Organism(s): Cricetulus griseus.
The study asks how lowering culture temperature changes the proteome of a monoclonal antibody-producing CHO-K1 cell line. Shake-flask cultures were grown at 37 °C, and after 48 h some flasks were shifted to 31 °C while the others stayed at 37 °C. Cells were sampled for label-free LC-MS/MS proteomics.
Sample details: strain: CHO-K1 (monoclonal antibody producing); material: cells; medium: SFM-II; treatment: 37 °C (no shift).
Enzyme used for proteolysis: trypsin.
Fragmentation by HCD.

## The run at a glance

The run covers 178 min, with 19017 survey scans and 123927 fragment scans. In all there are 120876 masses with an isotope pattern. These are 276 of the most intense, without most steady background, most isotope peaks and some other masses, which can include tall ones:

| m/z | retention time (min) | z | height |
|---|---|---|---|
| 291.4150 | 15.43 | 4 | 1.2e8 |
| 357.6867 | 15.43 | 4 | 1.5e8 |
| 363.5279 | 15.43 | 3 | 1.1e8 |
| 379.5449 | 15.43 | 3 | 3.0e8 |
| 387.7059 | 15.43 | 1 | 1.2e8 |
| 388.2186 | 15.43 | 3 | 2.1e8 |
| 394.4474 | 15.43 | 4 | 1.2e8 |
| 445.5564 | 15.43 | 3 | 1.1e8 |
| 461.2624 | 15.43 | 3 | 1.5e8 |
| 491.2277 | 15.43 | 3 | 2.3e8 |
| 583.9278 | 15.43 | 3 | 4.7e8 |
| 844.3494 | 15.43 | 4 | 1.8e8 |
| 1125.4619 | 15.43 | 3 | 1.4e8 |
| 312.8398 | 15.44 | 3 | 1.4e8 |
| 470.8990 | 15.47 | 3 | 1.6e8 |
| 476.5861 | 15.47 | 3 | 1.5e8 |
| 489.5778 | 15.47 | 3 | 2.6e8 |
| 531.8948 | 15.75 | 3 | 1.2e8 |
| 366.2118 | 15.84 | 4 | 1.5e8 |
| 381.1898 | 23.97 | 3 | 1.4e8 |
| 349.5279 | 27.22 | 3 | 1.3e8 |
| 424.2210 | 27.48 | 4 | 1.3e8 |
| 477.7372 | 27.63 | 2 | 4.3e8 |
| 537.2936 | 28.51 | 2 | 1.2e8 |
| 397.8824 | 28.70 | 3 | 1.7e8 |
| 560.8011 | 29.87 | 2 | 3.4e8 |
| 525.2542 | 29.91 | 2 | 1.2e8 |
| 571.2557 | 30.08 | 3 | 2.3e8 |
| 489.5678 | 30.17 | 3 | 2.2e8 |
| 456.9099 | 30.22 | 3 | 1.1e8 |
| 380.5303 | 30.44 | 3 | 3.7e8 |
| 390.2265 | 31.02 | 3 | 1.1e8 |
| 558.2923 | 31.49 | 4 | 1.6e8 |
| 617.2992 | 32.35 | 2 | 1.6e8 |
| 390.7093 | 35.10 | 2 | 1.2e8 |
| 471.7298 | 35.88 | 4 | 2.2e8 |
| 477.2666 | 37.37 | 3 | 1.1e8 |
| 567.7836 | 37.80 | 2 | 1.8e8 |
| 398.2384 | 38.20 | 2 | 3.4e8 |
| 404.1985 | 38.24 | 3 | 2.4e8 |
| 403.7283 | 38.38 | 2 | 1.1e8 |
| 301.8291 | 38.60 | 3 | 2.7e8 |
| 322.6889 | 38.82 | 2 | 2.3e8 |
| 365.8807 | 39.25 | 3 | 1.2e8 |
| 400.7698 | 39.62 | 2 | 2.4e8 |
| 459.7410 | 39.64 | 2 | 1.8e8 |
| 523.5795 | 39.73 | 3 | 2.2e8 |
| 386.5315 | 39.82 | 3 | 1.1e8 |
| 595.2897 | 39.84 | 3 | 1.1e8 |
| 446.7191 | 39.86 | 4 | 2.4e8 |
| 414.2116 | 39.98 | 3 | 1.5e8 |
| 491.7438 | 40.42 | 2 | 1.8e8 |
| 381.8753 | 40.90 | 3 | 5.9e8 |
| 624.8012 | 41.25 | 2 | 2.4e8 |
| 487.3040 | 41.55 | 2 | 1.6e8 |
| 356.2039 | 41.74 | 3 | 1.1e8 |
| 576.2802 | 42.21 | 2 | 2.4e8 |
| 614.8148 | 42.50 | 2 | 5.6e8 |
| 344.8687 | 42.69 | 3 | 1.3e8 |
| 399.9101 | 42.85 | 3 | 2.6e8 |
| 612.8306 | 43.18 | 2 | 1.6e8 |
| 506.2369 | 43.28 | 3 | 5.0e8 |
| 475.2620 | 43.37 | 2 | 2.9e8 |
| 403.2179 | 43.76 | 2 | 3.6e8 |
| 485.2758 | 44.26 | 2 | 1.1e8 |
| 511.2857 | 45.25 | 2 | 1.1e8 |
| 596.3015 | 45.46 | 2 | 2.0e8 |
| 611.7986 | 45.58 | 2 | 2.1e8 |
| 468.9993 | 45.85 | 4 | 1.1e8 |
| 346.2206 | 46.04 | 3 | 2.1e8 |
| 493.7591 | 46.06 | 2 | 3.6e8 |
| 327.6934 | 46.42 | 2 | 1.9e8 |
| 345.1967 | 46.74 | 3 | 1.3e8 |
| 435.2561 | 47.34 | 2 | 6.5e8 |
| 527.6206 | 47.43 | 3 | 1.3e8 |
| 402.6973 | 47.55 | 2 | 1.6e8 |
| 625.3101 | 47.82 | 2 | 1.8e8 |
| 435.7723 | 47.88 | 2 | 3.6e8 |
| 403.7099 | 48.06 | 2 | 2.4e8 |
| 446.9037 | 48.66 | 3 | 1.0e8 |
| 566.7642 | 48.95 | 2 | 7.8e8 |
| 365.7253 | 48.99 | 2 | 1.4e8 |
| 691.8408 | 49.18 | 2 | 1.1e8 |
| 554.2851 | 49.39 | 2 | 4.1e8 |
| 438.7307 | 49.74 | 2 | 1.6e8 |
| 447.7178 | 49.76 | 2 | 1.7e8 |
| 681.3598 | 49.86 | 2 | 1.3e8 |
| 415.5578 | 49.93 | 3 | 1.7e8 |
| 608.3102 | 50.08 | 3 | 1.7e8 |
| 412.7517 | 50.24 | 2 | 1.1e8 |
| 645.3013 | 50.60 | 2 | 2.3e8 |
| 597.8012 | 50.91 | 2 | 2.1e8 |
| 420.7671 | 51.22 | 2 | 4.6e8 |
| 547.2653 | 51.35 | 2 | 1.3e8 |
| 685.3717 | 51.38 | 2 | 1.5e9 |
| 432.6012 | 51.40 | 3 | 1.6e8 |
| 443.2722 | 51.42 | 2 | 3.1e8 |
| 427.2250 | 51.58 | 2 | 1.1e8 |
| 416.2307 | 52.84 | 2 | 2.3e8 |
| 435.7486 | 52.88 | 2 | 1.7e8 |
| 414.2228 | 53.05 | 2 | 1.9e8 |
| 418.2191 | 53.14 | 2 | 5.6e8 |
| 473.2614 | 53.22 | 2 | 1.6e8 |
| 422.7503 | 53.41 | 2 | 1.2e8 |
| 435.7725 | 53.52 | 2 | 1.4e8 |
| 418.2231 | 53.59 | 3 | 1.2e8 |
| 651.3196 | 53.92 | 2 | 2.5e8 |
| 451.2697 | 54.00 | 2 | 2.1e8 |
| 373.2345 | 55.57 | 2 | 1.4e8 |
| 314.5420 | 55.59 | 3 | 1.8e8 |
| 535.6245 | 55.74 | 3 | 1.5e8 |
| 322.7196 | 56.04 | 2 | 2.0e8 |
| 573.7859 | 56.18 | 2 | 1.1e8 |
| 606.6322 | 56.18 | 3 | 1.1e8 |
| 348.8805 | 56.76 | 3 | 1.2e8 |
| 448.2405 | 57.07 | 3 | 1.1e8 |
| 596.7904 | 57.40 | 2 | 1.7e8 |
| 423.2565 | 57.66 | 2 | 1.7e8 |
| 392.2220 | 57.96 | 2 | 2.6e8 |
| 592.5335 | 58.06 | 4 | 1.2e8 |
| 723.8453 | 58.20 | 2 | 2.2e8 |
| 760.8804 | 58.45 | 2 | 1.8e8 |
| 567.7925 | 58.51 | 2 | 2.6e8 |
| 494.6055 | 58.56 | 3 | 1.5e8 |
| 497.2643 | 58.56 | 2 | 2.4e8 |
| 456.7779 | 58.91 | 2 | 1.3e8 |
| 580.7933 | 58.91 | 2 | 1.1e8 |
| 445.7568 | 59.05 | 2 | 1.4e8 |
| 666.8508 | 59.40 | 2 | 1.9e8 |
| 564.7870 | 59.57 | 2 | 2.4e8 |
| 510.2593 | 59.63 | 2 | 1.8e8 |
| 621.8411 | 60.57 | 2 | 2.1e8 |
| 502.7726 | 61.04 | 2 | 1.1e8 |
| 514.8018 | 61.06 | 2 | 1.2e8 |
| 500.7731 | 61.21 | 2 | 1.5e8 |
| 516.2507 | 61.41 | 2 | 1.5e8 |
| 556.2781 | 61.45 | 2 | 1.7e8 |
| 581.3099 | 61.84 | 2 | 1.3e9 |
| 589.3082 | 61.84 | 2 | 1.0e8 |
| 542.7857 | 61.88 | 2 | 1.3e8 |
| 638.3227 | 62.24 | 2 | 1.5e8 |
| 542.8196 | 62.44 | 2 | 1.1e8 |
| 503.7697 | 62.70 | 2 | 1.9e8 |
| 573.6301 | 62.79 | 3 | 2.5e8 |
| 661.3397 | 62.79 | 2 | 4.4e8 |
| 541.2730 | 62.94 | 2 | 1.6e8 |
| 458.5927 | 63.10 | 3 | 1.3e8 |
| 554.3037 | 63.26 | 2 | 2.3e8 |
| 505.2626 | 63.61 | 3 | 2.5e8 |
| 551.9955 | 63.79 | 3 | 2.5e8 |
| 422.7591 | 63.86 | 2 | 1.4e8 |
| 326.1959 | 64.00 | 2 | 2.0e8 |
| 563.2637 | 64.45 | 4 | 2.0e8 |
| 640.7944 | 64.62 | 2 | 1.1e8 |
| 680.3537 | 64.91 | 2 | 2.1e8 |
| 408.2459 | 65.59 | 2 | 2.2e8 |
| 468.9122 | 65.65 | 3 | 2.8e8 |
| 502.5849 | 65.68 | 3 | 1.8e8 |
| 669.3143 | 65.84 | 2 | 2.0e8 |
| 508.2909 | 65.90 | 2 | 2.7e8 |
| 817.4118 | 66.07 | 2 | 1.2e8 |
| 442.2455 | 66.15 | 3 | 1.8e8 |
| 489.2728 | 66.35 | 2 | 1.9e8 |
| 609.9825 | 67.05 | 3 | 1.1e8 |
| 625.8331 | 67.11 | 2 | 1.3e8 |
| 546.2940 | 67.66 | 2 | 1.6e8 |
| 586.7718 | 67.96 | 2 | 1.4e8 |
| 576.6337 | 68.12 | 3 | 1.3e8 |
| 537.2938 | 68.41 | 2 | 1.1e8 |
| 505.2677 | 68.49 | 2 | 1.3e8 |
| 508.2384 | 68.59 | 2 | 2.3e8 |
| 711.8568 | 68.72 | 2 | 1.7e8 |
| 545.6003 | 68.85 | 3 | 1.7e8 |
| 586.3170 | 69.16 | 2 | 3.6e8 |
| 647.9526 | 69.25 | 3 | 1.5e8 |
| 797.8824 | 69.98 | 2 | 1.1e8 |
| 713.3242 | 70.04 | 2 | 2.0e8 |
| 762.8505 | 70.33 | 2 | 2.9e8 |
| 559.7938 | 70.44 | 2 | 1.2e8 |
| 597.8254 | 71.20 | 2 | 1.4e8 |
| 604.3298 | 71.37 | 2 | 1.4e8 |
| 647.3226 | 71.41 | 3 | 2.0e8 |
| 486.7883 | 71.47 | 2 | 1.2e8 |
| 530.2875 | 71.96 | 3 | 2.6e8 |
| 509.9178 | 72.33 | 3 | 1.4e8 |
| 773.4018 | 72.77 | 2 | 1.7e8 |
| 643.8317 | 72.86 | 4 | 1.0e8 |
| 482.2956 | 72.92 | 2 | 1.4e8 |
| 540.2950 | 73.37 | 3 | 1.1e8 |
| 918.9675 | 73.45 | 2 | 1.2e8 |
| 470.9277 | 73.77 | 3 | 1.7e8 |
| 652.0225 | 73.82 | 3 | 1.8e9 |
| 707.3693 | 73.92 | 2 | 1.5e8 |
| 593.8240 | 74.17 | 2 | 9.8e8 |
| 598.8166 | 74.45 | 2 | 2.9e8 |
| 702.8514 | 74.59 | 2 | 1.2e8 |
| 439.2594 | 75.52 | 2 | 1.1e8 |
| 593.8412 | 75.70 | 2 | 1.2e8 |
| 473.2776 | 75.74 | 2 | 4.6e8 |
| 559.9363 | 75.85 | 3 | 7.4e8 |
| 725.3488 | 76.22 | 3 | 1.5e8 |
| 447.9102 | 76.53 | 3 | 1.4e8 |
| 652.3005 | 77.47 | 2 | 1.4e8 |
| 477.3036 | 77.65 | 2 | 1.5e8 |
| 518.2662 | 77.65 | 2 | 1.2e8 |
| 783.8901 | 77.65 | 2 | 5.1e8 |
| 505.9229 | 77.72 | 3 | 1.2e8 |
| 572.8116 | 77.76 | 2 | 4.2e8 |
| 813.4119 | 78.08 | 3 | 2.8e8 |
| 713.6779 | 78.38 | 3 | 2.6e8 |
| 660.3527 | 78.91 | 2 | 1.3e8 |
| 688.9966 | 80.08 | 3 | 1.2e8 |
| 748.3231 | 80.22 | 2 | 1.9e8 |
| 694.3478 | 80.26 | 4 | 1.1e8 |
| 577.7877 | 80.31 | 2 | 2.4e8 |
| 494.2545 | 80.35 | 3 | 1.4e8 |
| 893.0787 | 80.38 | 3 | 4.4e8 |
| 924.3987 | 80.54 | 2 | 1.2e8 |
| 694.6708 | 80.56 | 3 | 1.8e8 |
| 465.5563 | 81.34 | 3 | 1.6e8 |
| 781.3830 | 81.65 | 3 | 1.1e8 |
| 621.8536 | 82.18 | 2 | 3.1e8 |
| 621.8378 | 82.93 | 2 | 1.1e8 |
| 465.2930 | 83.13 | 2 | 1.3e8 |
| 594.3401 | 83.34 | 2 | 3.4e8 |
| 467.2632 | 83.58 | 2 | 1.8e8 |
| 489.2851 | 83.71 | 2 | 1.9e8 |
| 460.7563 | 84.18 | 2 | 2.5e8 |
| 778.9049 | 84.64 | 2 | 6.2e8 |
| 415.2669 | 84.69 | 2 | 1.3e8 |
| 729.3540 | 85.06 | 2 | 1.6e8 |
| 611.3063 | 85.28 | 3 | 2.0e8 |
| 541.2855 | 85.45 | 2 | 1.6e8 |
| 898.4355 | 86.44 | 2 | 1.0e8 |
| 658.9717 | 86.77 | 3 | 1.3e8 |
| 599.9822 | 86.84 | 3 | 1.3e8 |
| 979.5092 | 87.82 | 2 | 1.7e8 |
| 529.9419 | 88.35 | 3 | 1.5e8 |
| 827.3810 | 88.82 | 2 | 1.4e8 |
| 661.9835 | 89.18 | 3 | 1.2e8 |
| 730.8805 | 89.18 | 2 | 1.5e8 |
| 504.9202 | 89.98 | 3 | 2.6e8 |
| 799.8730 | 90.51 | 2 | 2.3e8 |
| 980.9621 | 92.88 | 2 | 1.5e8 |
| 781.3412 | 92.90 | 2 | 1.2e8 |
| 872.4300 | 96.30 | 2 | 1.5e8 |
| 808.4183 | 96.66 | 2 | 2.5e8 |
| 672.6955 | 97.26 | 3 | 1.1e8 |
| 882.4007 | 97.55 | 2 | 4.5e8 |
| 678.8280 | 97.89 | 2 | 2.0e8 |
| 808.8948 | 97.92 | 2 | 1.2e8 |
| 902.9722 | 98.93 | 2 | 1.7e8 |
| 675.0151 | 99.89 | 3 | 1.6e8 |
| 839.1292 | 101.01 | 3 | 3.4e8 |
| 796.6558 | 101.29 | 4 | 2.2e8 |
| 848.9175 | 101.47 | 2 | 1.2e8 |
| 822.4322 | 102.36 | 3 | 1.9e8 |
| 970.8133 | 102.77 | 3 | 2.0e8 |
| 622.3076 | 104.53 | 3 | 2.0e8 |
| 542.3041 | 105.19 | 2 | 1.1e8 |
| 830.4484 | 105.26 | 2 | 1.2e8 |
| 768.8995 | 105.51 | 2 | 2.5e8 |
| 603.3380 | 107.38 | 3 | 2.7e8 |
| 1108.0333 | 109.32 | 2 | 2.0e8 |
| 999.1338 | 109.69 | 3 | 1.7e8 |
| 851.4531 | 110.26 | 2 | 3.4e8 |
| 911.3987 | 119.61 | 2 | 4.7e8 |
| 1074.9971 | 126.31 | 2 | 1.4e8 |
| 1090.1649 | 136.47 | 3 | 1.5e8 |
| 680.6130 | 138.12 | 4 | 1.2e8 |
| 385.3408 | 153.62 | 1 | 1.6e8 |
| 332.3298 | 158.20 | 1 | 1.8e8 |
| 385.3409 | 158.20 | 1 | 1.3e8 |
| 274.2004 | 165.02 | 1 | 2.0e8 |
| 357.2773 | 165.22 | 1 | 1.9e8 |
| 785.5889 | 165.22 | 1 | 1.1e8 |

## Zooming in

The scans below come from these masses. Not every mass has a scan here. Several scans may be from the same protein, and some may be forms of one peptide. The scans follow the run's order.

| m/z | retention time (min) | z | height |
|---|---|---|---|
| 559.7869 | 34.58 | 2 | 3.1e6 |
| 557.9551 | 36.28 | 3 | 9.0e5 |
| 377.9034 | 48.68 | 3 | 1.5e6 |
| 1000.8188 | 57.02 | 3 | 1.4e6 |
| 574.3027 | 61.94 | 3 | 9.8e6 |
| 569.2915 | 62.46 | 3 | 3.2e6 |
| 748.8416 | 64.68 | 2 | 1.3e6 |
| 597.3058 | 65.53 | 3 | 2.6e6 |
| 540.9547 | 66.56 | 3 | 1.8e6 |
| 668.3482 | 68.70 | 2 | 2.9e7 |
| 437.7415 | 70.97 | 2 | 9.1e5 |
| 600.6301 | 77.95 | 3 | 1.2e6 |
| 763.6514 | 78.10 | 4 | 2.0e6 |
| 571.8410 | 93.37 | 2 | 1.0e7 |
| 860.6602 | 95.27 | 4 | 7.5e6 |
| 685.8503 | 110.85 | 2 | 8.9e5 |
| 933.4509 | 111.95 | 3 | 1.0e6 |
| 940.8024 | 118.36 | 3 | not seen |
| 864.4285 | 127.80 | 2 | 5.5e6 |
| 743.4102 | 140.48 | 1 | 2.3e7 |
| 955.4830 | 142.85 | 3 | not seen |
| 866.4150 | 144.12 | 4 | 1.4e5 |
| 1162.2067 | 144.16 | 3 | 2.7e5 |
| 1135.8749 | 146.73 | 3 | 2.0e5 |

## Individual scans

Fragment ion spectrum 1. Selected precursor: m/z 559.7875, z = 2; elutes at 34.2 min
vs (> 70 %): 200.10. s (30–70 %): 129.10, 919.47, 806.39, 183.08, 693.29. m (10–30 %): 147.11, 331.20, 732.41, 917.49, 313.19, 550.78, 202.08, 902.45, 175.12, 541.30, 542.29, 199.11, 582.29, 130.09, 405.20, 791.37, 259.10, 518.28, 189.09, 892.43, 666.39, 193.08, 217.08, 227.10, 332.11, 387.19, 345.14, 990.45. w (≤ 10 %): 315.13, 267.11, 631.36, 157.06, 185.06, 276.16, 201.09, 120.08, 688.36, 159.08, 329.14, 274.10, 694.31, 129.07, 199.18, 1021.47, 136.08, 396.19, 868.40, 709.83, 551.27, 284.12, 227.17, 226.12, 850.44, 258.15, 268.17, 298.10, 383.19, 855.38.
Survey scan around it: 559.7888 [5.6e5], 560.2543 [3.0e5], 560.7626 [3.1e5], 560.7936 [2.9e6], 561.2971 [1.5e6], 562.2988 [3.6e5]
Match: SNGQTIIEEK
Est. probability: 0.99
From: Rho guanine nucleotide exchange factor 6-like protein (H671_xg19914, A0A061HYN6)
Assigned peaks: y1-H2O = 129.10; y1 = 147.11; y6 = 732.41; y8 = 917.49; p-H2O²⁺ = 550.78; b2 = 202.08; y1-NH3 = 130.09; y3 = 405.20; b3 = 259.10; y4 = 518.28; y3-H2O = 387.19; y5 = 631.36; b2-NH3 = 185.06; y2 = 276.16; y2-H2O = 258.15

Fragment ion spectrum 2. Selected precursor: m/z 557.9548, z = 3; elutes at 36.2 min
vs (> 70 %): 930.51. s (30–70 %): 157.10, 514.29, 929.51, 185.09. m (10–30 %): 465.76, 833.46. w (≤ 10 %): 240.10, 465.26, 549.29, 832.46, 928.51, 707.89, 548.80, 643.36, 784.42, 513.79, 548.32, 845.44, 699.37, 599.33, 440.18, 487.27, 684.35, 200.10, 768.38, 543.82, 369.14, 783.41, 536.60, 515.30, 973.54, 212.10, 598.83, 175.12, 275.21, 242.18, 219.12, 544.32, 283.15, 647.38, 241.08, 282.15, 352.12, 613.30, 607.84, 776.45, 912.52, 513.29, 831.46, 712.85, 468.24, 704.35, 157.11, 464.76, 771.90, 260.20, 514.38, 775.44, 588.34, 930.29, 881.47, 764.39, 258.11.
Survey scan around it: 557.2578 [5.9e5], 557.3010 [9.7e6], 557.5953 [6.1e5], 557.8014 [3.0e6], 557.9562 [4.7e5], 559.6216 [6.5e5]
Match: EQEAQIKEQEAQIK
Est. probability: 0.90
From: Bone marrow stromal antigen 2 (Bst2, Q6WRU0)
Assigned peaks: b2-H2O = 240.10; y12²⁺ = 707.89; y11²⁺ = 643.36; y7 = 845.44; y6-NH3 = 699.37; y10-NH3²⁺ = 599.33; b4-H2O = 440.18; y8²⁺ = 487.27; y9²⁺ = 543.82; b3-H2O = 369.14; y8 = 973.54; y10-H2O²⁺ = 598.83; b2-NH3 = 241.08; y10²⁺ = 607.84; y2 = 260.20; y5 = 588.34; b2 = 258.11

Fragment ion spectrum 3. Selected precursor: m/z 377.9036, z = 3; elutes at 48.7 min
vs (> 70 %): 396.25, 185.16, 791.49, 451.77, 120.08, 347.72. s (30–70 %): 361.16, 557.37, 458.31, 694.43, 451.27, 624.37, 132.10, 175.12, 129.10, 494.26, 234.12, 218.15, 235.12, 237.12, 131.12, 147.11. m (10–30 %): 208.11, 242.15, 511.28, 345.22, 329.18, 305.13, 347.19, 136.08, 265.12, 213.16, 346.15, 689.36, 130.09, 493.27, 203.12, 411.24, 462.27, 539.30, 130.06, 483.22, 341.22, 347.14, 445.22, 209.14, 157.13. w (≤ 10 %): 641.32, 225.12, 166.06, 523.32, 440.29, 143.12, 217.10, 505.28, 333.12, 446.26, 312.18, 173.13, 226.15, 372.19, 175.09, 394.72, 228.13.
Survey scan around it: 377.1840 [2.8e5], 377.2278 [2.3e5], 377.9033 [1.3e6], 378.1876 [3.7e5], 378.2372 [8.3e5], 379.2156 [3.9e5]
Match: VLQPHVIAVR
Est. probability: 0.99
From: Vacuolar protein sorting-associated protein 13A isoform X4 (Vps13a, A0A9J7FLN3)
Assigned peaks: y7²⁺ = 396.25; a2 = 185.16; y7 = 791.49; y8-NH3²⁺ = 451.77; y6²⁺ = 347.72; y5 = 557.37; y4 = 458.31; y6 = 694.43; y1 = 175.12; y3 = 345.22; b2 = 213.16; b3 = 341.22

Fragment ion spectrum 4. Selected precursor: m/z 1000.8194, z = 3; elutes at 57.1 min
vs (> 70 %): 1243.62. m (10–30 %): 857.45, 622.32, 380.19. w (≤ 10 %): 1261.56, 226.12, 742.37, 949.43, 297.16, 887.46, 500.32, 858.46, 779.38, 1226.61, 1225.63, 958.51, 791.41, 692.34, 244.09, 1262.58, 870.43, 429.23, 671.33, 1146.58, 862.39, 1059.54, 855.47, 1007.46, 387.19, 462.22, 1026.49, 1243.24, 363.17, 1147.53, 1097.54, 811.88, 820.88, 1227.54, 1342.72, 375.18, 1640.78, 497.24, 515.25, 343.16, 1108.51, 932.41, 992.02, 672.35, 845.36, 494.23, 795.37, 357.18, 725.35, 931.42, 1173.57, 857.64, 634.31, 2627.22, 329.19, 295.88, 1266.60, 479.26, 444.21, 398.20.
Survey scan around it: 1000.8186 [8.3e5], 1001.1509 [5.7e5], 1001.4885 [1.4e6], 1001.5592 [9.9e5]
Match: SSSLSATNNSPTNPQATVPSTTPAQQSQAK
Est. probability: 0.90
From: Rho guanine nucleotide exchange factor 6-like protein (H671_xg19914, A0A061HYN6)
Assigned peaks: y12 = 1243.62; y8 = 857.45; y12²⁺ = 622.32; b13 = 1261.56; internal PQ = 226.12; y7-H2O = 742.37; b10 = 949.43; internal PQA = 297.16; y12-NH3 = 1226.61; y12-H2O = 1225.63; y9 = 958.51; b3-H2O = 244.09; y17²⁺ = 870.43; y8²⁺ = 429.23; y11 = 1146.58; b9 = 862.39; y10 = 1059.54; internal PSTT = 387.19; b5 = 462.22; b12 = 1147.53; y13 = 1342.72; b4 = 375.18; b17-H2O = 1640.78; b6-H2O = 515.25; b10-NH3 = 932.41; b9-NH3 = 845.36; b4-H2O = 357.18; b10-H2O = 931.42; b7 = 634.31; y3-NH3 = 329.19; b5-H2O = 444.21; internal PQAT = 398.20

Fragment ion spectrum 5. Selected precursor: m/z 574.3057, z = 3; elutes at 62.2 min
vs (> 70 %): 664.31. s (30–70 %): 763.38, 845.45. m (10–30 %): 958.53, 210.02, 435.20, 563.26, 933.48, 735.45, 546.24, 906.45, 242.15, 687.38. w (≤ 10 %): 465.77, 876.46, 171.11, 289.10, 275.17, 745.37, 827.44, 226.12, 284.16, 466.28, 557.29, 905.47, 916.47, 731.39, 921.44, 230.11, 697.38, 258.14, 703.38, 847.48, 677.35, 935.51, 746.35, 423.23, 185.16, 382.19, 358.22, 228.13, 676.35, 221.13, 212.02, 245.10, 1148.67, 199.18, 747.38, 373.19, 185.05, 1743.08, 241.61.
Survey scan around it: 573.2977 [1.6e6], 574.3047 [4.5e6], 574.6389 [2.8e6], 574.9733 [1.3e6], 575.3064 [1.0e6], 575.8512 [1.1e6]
Match: SNKPLFTGLVTQC[+57.0215]QK
Est. probability: 0.99
From: NAD(P)H-hydrate epimerase (Naxe, A0A8C2MZF4)
Assigned peaks: y5 = 664.31; y6 = 763.38; b8 = 845.45; b9 = 958.53; y3 = 435.20; y4 = 563.26; y8 = 933.48; y4-NH3 = 546.24; b6 = 687.38; y7 = 876.46; internal GL = 171.11; internal QC[+57.0215] = 289.10; y2 = 275.17; y6-H2O = 745.37; b8-H2O = 827.44; internal TQ = 230.11; y2-NH3 = 258.14; y6-NH3 = 746.35; b8²⁺ = 423.23; y6²⁺ = 382.19; internal PLF = 358.22; y6-H2O²⁺ = 373.19; b2-NH3 = 185.05

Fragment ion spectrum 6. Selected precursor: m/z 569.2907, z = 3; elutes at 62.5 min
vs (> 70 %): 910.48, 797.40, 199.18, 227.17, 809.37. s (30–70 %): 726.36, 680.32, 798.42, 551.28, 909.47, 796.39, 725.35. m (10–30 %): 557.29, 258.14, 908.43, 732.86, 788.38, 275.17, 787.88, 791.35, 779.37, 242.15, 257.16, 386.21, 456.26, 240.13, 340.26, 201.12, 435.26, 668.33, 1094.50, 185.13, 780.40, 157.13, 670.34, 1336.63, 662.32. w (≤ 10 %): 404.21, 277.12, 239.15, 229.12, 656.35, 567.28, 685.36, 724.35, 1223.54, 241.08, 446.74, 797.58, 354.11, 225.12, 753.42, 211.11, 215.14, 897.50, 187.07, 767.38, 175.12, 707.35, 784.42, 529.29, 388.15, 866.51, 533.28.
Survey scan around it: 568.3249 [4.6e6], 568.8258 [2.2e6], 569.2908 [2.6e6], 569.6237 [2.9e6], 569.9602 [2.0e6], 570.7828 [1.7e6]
Match: IQKLEGEVEEFEQK
Est. probability: 0.99
From: Bone marrow stromal antigen 2 (Bst2, Q6WRU0)
Assigned peaks: y6 = 809.37; y5 = 680.32; b7 = 798.42; y4 = 551.28; y2-NH3 = 258.14; y7 = 908.43; y12²⁺ = 732.86; y13-NH3²⁺ = 788.38; y2 = 275.17; y13-H2O²⁺ = 787.88; y6-H2O = 791.35; b2 = 242.15; y2-H2O = 257.16; y3-H2O = 386.21; y9 = 1094.50; y11 = 1336.63; y5-H2O = 662.32; y3 = 404.21; y12-NH3²⁺ = 724.35; y10 = 1223.54; b2-NH3 = 225.12; b8 = 897.50; b12-H2O²⁺ = 707.35
Another precursor seems to contribute: LIIAGTSAYAR, charge 2, m/z 568.33; its peaks: y1 = 175.12; b2 = 227.17; b3 = 340.26; y5 = 567.28; y6 = 668.33; y7 = 725.35; y8 = 796.39

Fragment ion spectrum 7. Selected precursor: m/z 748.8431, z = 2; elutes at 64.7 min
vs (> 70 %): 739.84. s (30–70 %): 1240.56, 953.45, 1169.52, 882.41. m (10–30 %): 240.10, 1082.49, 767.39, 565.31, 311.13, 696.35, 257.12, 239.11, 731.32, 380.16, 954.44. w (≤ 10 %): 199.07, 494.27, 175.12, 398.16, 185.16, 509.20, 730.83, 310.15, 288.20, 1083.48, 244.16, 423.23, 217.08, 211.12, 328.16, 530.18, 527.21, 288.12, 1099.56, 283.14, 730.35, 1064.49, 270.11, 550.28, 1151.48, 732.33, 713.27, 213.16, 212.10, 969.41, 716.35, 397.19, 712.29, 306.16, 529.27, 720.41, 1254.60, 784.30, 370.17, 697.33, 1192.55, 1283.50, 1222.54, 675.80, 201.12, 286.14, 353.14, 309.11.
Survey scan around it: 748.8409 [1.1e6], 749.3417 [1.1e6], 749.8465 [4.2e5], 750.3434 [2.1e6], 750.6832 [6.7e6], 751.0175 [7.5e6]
Match: QQASEADAMAATFR
Est. probability: 0.99
From: Galactose-1-phosphate uridylyltransferase (Galt, A0A9J7FJK0)
Assigned peaks: p-H2O²⁺ = 739.84; y12 = 1240.56; y9 = 953.45; y11 = 1169.52; y8 = 882.41; b2-NH3 = 240.10; y10 = 1082.49; y7 = 767.39; y5 = 565.31; b3-NH3 = 311.13; y6 = 696.35; b2 = 257.12; b2-H2O = 239.11; internal SE-H2O = 199.07; y4 = 494.27; y1 = 175.12; b4-NH3 = 398.16; b3-H2O = 310.15; y3 = 423.23; internal SE = 217.08; b3 = 328.16; b5-NH3 = 527.21; internal ASE = 288.12; y10-H2O = 1064.49; internal ASE-H2O = 270.11; b7-NH3 = 713.27; b4-H2O = 397.19; b7-H2O = 712.29; b8-NH3 = 784.30

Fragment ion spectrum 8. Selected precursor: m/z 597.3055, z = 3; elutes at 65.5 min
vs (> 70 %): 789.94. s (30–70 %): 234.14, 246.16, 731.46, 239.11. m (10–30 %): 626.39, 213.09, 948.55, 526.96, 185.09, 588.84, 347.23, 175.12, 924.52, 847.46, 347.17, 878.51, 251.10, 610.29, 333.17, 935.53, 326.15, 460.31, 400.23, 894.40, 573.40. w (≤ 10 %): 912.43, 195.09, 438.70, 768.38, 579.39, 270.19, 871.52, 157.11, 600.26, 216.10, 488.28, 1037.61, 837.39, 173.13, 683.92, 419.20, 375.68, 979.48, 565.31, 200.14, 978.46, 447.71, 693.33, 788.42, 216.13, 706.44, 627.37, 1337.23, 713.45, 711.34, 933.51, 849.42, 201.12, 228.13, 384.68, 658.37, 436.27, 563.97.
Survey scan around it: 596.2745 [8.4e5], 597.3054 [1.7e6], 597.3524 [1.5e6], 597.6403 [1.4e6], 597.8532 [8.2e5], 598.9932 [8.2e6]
Match: THSLGGGTGSGM[+15.9949]GTLLISK
Est. probability: 0.99
From: Tubulin beta-5 chain (TUBB5, P69893)
Assigned peaks: y2 = 234.14; y7 = 731.46; b2 = 239.11; y3 = 347.23; b8-H2O²⁺ = 347.17; y8 = 878.51; b7 = 610.29; y9 = 935.53; b3 = 326.15; y4 = 460.31; b11-H2O = 894.40; y5 = 573.40; b11 = 912.43; b9 = 768.38; y9-CH4SO = 871.52; b14-H2O²⁺ = 600.26; internal GGT = 216.10; b10-H2O = 837.39; b10-H2O²⁺ = 419.20; b9-H2O²⁺ = 375.68; b11-H2O²⁺ = 447.71; b8-H2O = 693.33; y2-H2O = 216.13; y7-H2O = 713.45; b8 = 711.34; internal LGG = 228.13; b9²⁺ = 384.68

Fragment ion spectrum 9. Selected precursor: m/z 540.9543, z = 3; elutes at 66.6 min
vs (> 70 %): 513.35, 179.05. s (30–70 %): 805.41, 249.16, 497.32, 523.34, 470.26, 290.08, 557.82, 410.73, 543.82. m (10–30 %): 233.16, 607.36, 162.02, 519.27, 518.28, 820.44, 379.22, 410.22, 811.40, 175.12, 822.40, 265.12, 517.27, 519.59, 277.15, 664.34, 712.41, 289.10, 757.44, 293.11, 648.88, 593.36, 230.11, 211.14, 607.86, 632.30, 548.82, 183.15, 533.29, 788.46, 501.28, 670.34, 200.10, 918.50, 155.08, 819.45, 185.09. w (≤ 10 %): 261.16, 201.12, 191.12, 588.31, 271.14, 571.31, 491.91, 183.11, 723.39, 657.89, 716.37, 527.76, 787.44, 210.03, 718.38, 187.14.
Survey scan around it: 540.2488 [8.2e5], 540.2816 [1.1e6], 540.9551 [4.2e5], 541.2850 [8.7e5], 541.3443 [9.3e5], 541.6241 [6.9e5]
Match: RSNKPLFTGLVTQC[+57.0215]
Est. probability: 0.85
From: NAD(P)H-hydrate epimerase (Naxe, A0A8C2MZF4)
Assigned peaks: y1 = 179.05; y2-NH3 = 290.08; b10²⁺ = 557.82; b11²⁺ = 607.36; y2-H2O = 289.10; b12-H2O²⁺ = 648.88; b9²⁺ = 501.28; b12²⁺ = 657.89

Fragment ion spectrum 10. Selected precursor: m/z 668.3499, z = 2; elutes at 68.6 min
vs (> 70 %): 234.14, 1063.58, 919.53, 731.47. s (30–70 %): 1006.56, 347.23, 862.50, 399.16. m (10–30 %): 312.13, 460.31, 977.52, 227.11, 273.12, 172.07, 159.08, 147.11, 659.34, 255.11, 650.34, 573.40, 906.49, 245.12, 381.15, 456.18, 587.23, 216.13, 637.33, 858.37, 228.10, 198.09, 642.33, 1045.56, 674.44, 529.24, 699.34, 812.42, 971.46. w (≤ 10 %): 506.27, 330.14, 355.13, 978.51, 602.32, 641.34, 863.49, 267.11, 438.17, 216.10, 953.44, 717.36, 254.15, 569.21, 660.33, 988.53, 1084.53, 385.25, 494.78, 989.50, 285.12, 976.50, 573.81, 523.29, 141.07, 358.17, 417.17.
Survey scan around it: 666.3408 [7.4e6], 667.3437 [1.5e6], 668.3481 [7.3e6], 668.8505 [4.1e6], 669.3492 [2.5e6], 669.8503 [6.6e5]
Against scan 8, the neutral mass is about 454.21 Da lighter. Recurring here: that scan's y2, y3, y4, y5 and y7.
Match: GGGTGSGMGTLLISK
Est. probability: 0.99
From: Tubulin beta-5 chain (TUBB5, P69893)
Assigned peaks: y2 = 234.14; y11 = 1063.58; y9 = 919.53; y7 = 731.47; y10 = 1006.56; y3 = 347.23; y8 = 862.50; b6-H2O = 399.16; b5-H2O = 312.13; y4 = 460.31; b4 = 273.12; b3 = 172.07; internal GT = 159.08; y1 = 147.11; p-H2O²⁺ = 659.34; b4-H2O = 255.11; y5 = 573.40; a4 = 245.12; b7-H2O = 456.18; b8-H2O = 587.23; y2-H2O = 216.13; b11-H2O = 858.37; internal GGT-H2O = 198.09; y11-H2O = 1045.56; y6 = 674.44; b12-H2O = 971.46; b5 = 330.14; y13-H2O²⁺ = 602.32; internal GGT = 216.10; b13-H2O = 1084.53; internal GTLL = 385.25; y10-H2O²⁺ = 494.78; y12-H2O²⁺ = 573.81; y11-H2O²⁺ = 523.29; internal GT-H2O = 141.07; b6 = 417.17

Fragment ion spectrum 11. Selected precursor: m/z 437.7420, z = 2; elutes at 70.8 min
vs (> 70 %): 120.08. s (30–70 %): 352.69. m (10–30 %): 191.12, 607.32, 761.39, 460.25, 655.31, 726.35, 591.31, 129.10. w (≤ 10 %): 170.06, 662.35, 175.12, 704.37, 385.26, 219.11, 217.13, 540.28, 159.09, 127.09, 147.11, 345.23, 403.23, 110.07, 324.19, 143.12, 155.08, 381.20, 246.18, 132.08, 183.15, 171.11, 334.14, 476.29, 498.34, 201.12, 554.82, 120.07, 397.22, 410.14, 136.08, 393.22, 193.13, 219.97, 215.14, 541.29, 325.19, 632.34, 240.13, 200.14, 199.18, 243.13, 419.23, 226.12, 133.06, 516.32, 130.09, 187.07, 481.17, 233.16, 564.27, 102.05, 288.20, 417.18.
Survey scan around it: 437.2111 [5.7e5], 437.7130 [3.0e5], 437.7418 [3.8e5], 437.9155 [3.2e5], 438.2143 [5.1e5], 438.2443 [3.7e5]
Match: LGPFDVAR
Est. probability: 0.99
From: Replication factor C subunit 1 (Rfc1, A0A9J7F3Q5)
Assigned peaks: F immonium = 120.08; y6²⁺ = 352.69; y5 = 607.32; y7 = 761.39; y4 = 460.25; y1 = 175.12; y6 = 704.37; internal GP-CO = 127.09; y3 = 345.23; a2 = 143.12; internal GP = 155.08; y7²⁺ = 381.20; b2 = 171.11; b4-H2O = 397.22; internal GPFD = 417.18
Another precursor seems to contribute: FADFM[+15.9949]VK, charge 2, m/z 437.21; its peaks: y1 = 147.11; b2 = 219.11; y2 = 246.18; b3 = 334.14; y3 = 393.22; y4 = 540.28; y5 = 655.31; y6 = 726.35

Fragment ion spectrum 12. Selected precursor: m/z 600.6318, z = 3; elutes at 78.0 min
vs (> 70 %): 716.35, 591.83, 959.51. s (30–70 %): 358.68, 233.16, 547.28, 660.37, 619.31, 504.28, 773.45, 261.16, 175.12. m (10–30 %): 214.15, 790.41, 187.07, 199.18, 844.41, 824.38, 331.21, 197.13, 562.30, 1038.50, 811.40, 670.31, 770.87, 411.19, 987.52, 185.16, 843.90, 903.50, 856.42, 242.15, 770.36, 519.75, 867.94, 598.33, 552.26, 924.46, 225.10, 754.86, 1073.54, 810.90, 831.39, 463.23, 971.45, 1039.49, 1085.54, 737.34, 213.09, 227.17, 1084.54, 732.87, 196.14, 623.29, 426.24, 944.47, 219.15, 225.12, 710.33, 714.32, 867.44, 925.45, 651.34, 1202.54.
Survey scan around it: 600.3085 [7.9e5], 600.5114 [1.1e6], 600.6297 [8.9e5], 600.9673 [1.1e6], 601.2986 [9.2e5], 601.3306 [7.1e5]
Match: IFLSHEELDPDSIER
Est. probability: 0.99
From: Multidrug resistance-associated protein 1 (Abcc1, A0A9J7EZT7)
Assigned peaks: y6 = 716.35; y6²⁺ = 358.68; a2 = 233.16; y5 = 619.31; y4 = 504.28; b2 = 261.16; y1 = 175.12; y14²⁺+i = 844.41; y11²⁺ = 670.31; y13²⁺+i = 770.87; y14²⁺ = 843.90; b7 = 856.42; y13²⁺ = 770.36; b5 = 598.33; y7 = 831.39; b9+i = 1085.54; b9 = 1084.54; y8 = 944.47; y10 = 1202.54

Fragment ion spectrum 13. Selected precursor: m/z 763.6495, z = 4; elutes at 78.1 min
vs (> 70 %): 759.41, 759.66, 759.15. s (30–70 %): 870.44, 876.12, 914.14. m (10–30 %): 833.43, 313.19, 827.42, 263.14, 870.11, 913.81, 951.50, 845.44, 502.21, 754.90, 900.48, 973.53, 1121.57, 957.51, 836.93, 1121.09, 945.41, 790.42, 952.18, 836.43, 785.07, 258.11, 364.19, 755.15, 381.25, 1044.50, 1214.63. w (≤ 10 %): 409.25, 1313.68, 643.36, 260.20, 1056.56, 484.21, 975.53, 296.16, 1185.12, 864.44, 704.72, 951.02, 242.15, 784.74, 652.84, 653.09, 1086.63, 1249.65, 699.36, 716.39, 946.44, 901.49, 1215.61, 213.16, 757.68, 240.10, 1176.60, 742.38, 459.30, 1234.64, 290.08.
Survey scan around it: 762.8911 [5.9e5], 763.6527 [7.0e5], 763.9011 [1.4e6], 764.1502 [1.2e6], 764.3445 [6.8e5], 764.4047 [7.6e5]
Relative to scan 2, the neutral mass is about 1379.73 Da heavier. The peaks in common include that scan's y2, y7, y8 and y11²⁺.
Match: QALIQEQEAQIKEQEAQIKEQEAQIK
Est. probability: 0.99
From: Bone marrow stromal antigen 2 (Bst2, Q6WRU0)
Assigned peaks: p-NH3⁴⁺ = 759.41; p-NH3⁴⁺+i = 759.66; p-H2O⁴⁺ = 759.15; y22³⁺ = 876.12; y23³⁺+i = 914.14; y21³⁺ = 833.43; b3 = 313.19; y7-H2O = 827.42; y23³⁺ = 913.81; y24³⁺ = 951.50; y7 = 845.44; y15²⁺ = 900.48; y8 = 973.53; b10-H2O = 1121.57; y14²⁺+i = 836.93; y19²⁺ = 1121.09; y20³⁺ = 790.42; y14²⁺ = 836.43; internal QE = 258.11; b4-NH3 = 409.25; y22²⁺ = 1313.68; y11²⁺ = 643.36; y2 = 260.20; y18²⁺ = 1056.56; b3-NH3 = 296.16; y20²⁺ = 1185.12; y18³⁺ = 704.72; internal IQ = 242.15; y9 = 1086.63; y21²⁺ = 1249.65; y6-NH3 = 699.36; y6 = 716.39; internal QE-H2O = 240.10; y20-NH3²⁺ = 1176.60; y4 = 459.30; b11-H2O = 1234.64

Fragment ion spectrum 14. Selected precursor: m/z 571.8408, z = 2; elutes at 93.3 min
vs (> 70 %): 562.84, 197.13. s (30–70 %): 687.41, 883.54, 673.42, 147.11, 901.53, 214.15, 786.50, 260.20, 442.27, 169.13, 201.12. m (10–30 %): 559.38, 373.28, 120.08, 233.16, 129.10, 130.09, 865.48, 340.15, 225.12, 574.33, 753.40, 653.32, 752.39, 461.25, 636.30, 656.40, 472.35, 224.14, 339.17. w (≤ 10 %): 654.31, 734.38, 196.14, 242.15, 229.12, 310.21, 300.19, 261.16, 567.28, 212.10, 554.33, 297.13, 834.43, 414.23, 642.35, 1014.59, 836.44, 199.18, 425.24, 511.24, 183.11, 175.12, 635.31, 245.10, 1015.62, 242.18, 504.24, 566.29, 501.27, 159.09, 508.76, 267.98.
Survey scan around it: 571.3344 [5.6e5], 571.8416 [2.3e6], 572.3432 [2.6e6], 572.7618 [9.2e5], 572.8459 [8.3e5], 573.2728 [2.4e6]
Match: QLDLNSVLLK
Est. probability: 0.99
From: Ribonuclease T2 isoform X1 (Rnaset2, A0A8C2N4F0)
Assigned peaks: p-H2O²⁺ = 562.84; y6 = 673.42; y1 = 147.11; y8 = 901.53; a2 = 214.15; y2 = 260.20; internal LD-CO = 201.12; y5 = 559.38; y3 = 373.28; y1-H2O = 129.10; y1-NH3 = 130.09; b8-H2O = 865.48; b3-NH3 = 340.15; b2-NH3 = 225.12; b6-H2O = 653.32; b7-H2O = 752.39; y6-NH3 = 656.40; y4 = 472.35; b2-H2O = 224.14; b3-H2O = 339.17; b6-NH3 = 654.31; b2 = 242.15; internal LD = 229.12; internal SVL = 300.19; b5-NH3 = 567.28; internal LNSV = 414.23; y2-H2O = 242.18; b5-H2O = 566.29

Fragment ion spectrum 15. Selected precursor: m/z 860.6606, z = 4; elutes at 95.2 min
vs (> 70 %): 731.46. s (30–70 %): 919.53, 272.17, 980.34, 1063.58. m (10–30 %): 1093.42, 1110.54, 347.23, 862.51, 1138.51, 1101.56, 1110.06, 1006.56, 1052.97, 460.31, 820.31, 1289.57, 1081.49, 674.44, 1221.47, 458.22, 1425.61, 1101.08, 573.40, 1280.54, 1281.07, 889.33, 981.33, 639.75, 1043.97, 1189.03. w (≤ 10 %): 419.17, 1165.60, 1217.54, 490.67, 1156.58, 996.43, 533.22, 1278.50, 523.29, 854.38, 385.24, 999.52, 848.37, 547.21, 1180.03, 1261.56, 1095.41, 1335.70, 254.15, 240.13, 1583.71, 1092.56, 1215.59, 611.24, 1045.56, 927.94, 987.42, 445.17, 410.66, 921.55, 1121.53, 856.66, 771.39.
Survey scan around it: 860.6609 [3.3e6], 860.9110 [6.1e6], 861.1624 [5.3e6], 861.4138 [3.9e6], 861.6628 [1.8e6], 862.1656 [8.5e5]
Against scan 10, this peptide measures about 2103.93 Da heavier. The peaks in common include scan 10's y4, y5, y6, y7, y8, y9, y10 and y11.
Match: KEAESC[+57.0215]DC[+57.0215]LQGFQLTHSLGGGTGSGMGTLLISK
Est. probability: 0.99
From: Tubulin beta-5 chain (TUBB5, P69893)
Assigned peaks: y7 = 731.46; y9 = 919.53; b8 = 980.34; y11 = 1063.58; b9 = 1093.42; y3 = 347.23; y8 = 862.51; b21²⁺ = 1138.51; y23-NH3²⁺ = 1101.56; y23²⁺ = 1110.06; y10 = 1006.56; b18²⁺ = 1052.97; y4 = 460.31; b7 = 820.31; b25²⁺ = 1289.57; b19²⁺ = 1081.49; y6 = 674.44; b10 = 1221.47; b4 = 458.22; b28-NH3²⁺ = 1425.61; y23-H2O²⁺ = 1101.08; y5 = 573.40; b25-H2O²⁺ = 1280.54; b25-NH3²⁺ = 1281.07; b11²⁺ = 639.75; b18-H2O²⁺ = 1043.97; b22²⁺ = 1189.03; y24-NH3²⁺ = 1165.60; b23²⁺ = 1217.54; b8²⁺ = 490.67; b17²⁺ = 996.43; b11 = 1278.50; y11-H2O²⁺ = 523.29; internal GTLL = 385.24; y21-NH3²⁺ = 999.52; b9²⁺ = 547.21; b22-H2O²⁺ = 1180.03; y15 = 1335.70; b2-H2O = 240.13; b10²⁺ = 611.24; y11-H2O = 1045.56; b17-H2O²⁺ = 987.42; b7²⁺ = 410.66

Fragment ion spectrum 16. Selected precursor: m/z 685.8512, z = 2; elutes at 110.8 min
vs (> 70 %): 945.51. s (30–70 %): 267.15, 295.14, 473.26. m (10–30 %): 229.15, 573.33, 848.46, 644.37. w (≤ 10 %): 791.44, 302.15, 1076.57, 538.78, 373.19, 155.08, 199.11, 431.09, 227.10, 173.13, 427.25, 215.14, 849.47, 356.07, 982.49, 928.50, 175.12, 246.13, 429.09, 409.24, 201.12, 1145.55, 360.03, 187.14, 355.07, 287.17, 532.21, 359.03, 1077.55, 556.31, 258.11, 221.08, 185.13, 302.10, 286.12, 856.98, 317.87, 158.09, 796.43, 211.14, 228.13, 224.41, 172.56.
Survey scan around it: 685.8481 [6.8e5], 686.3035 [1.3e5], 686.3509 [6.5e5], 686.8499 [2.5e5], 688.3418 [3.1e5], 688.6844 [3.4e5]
Match: FFMPGFAPLTSR
Est. probability: 0.99
From: Tubulin beta-5 chain (TUBB5, P69893)
Assigned peaks: y9 = 945.51; a2 = 267.15; b2 = 295.14; y9²⁺ = 473.26; y5 = 573.33; y8 = 848.46; y6 = 644.37; y7 = 791.44; internal PGF = 302.15; y10²⁺ = 538.78; internal PGFA = 373.19; internal PG = 155.08; internal LT = 215.14; y9-NH3 = 928.50; y1 = 175.12; internal LT-CO = 187.14; y5-NH3 = 556.31; internal MPG = 286.12; y1-NH3 = 158.09; internal PL = 211.14

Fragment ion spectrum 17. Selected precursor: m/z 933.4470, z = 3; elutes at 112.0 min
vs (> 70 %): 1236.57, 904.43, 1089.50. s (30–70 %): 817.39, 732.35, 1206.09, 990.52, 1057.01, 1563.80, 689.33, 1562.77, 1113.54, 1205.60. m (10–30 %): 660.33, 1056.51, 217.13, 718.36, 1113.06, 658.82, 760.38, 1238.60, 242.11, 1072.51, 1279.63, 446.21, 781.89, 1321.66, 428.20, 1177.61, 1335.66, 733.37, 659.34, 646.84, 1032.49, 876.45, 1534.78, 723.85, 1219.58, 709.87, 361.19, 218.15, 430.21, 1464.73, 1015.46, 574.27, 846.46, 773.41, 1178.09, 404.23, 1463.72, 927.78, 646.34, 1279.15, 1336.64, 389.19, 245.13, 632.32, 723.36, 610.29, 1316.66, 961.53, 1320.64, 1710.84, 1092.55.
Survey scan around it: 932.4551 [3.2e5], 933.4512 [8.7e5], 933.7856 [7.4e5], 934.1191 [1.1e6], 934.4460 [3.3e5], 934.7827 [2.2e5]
Match: SGPFGQIFRPDNFVFGQSGAGNNWAK
Est. probability: 0.99
From: Tubulin beta-5 chain (TUBB5, P69893)
Assigned peaks: y12 = 1236.57; y9 = 904.43; y11 = 1089.50; y8 = 817.39; b13²⁺ = 732.35; b9 = 990.52; y19²⁺+i = 1057.01; y6 = 689.33; b14 = 1562.77; y22²⁺ = 1205.60; y19²⁺ = 1056.51; internal PF-CO = 217.13; y20²⁺ = 1113.06; b12²⁺ = 658.82; y7 = 760.38; b3 = 242.11; b5 = 446.21; b14²⁺ = 781.89; b5-H2O = 428.20; y13 = 1335.66; y10 = 1032.49; a14 = 1534.78; b13-NH3²⁺ = 723.85; a4 = 361.19; y2 = 218.15; internal PFGQ = 430.21; y14-H2O = 1464.73; y10-NH3 = 1015.46; b6 = 574.27; y3 = 404.23; b13 = 1463.72; p-NH3³⁺ = 927.78; b4 = 389.19; internal PF = 245.13; y5 = 632.32; b13-H2O²⁺ = 723.36; y12-NH3²⁺ = 610.29; b12 = 1316.66

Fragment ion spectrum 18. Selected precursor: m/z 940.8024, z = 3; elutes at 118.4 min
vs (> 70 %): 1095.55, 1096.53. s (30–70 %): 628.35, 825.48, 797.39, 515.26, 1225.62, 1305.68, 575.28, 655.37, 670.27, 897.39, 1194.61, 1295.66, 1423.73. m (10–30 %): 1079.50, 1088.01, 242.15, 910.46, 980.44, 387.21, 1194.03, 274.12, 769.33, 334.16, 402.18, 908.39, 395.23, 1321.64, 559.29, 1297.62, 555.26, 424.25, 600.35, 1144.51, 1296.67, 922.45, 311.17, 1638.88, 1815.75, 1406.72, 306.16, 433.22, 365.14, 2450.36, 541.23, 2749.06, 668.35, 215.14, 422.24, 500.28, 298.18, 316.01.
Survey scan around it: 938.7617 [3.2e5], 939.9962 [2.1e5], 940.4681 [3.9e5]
Match: IQC[+57.0215]LLPEQGEEVQTVGQIELC[+57.0215]FTK picked at isotope +1
Est. probability: 0.99
From: Ribonuclease T2 isoform X1 (Rnaset2, A0A8C2N4F0)
Assigned peaks: y9 = 1095.55; y19²⁺ = 1096.53; b5 = 628.35; y6 = 797.39; b4 = 515.26; internal PEQGEE = 670.27; y10 = 1194.61; y11 = 1295.66; y12 = 1423.73; y19-NH3²⁺ = 1088.01; b2 = 242.15; y7 = 910.46; internal C[+57.0215]LL = 387.21; internal C[+57.0215]L = 274.12; b3 = 402.18; y3 = 395.23; b11 = 1297.62; y4 = 555.26; a5 = 600.35; y12-NH3 = 1406.72; y5 = 668.35

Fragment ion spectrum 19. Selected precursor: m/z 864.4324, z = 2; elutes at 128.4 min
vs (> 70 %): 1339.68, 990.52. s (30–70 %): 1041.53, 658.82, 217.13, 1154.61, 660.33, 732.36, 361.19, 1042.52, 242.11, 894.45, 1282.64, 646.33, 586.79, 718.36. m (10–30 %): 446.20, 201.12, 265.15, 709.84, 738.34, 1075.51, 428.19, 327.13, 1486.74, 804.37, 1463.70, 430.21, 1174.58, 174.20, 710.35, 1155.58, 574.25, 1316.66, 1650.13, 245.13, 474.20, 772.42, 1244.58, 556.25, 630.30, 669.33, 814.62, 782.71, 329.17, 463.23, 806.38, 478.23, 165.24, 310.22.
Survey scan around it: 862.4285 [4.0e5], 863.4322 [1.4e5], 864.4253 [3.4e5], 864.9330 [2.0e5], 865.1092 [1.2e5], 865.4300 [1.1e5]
Relative to scan 17, this peptide measures about 1070.47 Da lighter. The peaks in common include scan 17's b3, b5, b6, b9, b12, b12²⁺, b13 and b13²⁺.
Match: SGPFGQIFRPDNFVF
Est. probability: 0.99
From: Tubulin beta-5 chain (TUBB5, P69893)
Assigned peaks: y11 = 1339.68; b9 = 990.52; y8 = 1041.53; b12²⁺ = 658.82; internal PF-CO = 217.13; y9 = 1154.61; b13²⁺ = 732.36; internal NFV = 361.19; b3 = 242.11; y7 = 894.45; y10 = 1282.64; b5 = 446.20; y2 = 265.15; y6 = 738.34; b5-H2O = 428.19; internal PDN = 327.13; y12 = 1486.74; b13 = 1463.70; b6 = 574.25; b12 = 1316.66; internal PF = 245.13; internal PDNF = 474.20; b6-H2O = 556.25; b7-H2O = 669.33

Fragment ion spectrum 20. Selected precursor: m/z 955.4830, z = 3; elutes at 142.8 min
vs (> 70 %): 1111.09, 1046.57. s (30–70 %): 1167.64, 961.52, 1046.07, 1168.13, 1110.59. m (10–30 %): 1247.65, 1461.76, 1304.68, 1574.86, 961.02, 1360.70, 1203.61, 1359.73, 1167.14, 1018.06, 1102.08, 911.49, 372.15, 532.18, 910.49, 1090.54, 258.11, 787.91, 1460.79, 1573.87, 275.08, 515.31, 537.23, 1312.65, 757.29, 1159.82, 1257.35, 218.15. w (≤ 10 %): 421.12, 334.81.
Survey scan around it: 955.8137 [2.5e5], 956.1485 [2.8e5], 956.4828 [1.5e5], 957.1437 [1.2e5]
Match: GAENC[+57.0215]LEGLTFVITGVLESIEREEAK
Est. probability: 0.99
From: Replication factor C subunit 1 (Rfc1, A0A9J7F3Q5)
Assigned peaks: y20²⁺+i = 1111.09; y19²⁺+i = 1046.57; y19²⁺ = 1046.07; y20²⁺ = 1110.59; y17²⁺ = 961.02; y10 = 1203.61; y12 = 1359.73; y21²⁺ = 1167.14; y20-NH3²⁺ = 1102.08; b4 = 372.15; b5 = 532.18; y16²⁺ = 910.49; y9 = 1090.54; b3 = 258.11; y13 = 1460.79; y14 = 1573.87; b7-NH3 = 757.29; y2 = 218.15

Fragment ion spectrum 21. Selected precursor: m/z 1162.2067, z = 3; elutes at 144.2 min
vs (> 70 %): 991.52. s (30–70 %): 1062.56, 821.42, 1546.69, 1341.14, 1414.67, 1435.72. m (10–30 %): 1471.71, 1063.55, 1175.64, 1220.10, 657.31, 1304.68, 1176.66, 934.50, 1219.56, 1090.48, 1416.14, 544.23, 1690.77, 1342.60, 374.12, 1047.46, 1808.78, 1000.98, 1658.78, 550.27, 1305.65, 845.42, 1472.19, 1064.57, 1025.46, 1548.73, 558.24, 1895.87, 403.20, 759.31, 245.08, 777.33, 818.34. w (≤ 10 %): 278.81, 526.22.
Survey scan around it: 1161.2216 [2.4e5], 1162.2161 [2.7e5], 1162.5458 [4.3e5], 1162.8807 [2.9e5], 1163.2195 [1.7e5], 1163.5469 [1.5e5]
Match: AVDEELFNEYQFSVDQLMELAGLSC[+57.0215]ATAIAK, carrying a sodium ion in place of a proton (+21.982 Da) at an undetermined site
Est. probability: 0.40
From: NAD(P)H-hydrate epimerase (Naxe, A0A8C2MZF4), if the peptide is right
Assigned peaks: y10 = 991.52; y11 = 1062.56; y8 = 821.42; y24²⁺ = 1341.14; y25²⁺ = 1414.67; y14 = 1435.72; y12 = 1175.64; b6 = 657.31; y13 = 1304.68; y9 = 934.50; b5 = 544.23; internal DEE = 374.12; b9 = 1047.46; b15 = 1808.78; internal DE = 245.08; b5-H2O = 526.22

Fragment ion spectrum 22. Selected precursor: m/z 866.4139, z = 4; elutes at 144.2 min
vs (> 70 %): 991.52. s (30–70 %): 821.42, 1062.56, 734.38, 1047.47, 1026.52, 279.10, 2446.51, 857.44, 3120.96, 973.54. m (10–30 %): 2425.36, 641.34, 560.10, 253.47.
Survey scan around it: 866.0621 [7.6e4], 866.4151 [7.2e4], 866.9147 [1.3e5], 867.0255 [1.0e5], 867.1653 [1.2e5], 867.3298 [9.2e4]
Match: AVDEELFNEYQFSVDQLMELAGLSC[+57.0215]ATAIAK
Est. probability: 0.60
From: NAD(P)H-hydrate epimerase (Naxe, A0A8C2MZF4), if the peptide is right
Assigned peaks: y8 = 821.42; y11 = 1062.56; b9 = 1047.47

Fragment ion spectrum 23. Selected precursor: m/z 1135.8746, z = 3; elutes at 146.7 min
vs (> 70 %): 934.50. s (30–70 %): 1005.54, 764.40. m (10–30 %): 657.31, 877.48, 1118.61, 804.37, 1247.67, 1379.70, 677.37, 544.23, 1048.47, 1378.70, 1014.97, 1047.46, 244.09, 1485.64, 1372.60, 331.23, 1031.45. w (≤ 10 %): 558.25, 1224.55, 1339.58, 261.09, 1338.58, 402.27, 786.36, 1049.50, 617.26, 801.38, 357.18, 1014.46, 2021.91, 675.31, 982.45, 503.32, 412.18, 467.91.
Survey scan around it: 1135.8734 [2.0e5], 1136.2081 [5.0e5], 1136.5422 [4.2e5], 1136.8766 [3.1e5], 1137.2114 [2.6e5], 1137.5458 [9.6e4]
Match: AVDEELFNEYQFSVDQLMELAGLSCATAIAK
Est. probability: 0.99
From: NAD(P)H-hydrate epimerase (Naxe, A0A8C2MZF4)
Assigned peaks: y10 = 934.50; y11 = 1005.54; y8 = 764.40; b6 = 657.31; y9 = 877.48; y12 = 1118.61; b7 = 804.37; y13 = 1247.67; y14+i = 1379.70; y7 = 677.37; b5 = 544.23; b9+i = 1048.47; y14 = 1378.70; b9 = 1047.46; internal NE = 244.09; b12 = 1485.64; y3 = 331.23; b11+i = 1339.58; internal ME = 261.09; b11 = 1338.58; y4 = 402.27; b7-H2O = 786.36; internal DQL = 357.18; y5 = 503.32

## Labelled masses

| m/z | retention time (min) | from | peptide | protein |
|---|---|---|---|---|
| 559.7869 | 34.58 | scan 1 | SNGQTIIEEK | Rho guanine nucleotide exchange factor 6-like protein (A0A061HYN6) |
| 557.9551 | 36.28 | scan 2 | EQEAQIKEQEAQIK | Bst2 |
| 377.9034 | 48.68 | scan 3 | VLQPHVIAVR | Vps13a |
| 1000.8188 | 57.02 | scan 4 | SSSLSATNNSPTNPQATVPSTTPAQQSQAK | Rho guanine nucleotide exchange factor 6-like protein (A0A061HYN6) |
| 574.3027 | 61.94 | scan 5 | SNKPLFTGLVTQC[+57.0215]QK | Naxe |
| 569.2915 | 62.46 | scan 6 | IQKLEGEVEEFEQK | Bst2 |
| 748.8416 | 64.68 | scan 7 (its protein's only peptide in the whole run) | QQASEADAMAATFR | Galt (rests on one peptide) |
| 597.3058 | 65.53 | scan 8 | THSLGGGTGSGM[+15.9949]GTLLISK | TUBB5 |
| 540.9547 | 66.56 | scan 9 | RSNKPLFTGLVTQC[+57.0215] | Naxe |
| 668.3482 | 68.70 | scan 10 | GGGTGSGMGTLLISK | TUBB5 |
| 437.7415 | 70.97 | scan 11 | LGPFDVAR | Rfc1 |
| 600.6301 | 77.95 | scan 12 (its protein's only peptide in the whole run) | IFLSHEELDPDSIER | Abcc1 (rests on one peptide) |
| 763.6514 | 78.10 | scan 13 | QALIQEQEAQIKEQEAQIKEQEAQIK | Bst2 |
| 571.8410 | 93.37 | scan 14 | QLDLNSVLLK | Rnaset2 |
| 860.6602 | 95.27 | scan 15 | KEAESC[+57.0215]DC[+57.0215]LQGFQLTHSLGGGTGSGMGTLLISK | TUBB5 |
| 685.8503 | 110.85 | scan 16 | FFMPGFAPLTSR | TUBB5 |
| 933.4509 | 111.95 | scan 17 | SGPFGQIFRPDNFVFGQSGAGNNWAK | TUBB5 |
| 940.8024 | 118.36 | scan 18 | IQC[+57.0215]LLPEQGEEVQTVGQIELC[+57.0215]FTK picked at isotope +1 | Rnaset2 |
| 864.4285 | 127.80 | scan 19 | SGPFGQIFRPDNFVF | TUBB5 |
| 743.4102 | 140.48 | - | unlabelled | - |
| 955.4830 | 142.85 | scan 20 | GAENC[+57.0215]LEGLTFVITGVLESIEREEAK | Rfc1 |
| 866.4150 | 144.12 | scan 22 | AVDEELFNEYQFSVDQLMELAGLSC[+57.0215]ATAIAK (uncertain) | Naxe, if the peptide is right |
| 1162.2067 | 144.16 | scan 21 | AVDEELFNEYQFSVDQLMELAGLSC[+57.0215]ATAIAK with a sodium ion in place of a proton (+21.982 Da) (unlocalised) (only a guess) | Naxe, if the peptide is right |
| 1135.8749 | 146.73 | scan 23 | AVDEELFNEYQFSVDQLMELAGLSCATAIAK | Naxe |

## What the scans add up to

- Scans 1 and 4: 2 peptides of Rho guanine nucleotide exchange factor 6-like protein (H671_xg19914, A0A061HYN6). These scans cover residues 145-174 and 722-731 of its 795 residues.
- Scans 2, 6 and 13: 3 peptides of Bone marrow stromal antigen 2 (Bst2, Q6WRU0). These scans cover residues 114-139 and 152-165 of its 203 residues.
- Scans 5, 9 and 23: 3 peptides of NAD(P)H-hydrate epimerase (Naxe, A0A8C2MZF4). These scans cover residues 61-91 and 139-154 of its 282 residues. Scans 21 and 22 may belong here too.
- Scans 8, 10, 15, 16, 17 and 19: 6 peptides of Tubulin beta-5 chain (TUBB5, P69893). These scans cover residues 78-103, 122-154 and 265-276 of its 444 residues.
- Scans 11 and 20: 2 peptides of Replication factor C subunit 1 (Rfc1, A0A9J7F3Q5). These scans cover residues 413-438 and 855-862 of its 1157 residues.
- Scans 14 and 18: 2 peptides of Ribonuclease T2 isoform X1 (Rnaset2, A0A8C2N4F0). These scans cover residues 148-157 and 186-209 of its 259 residues.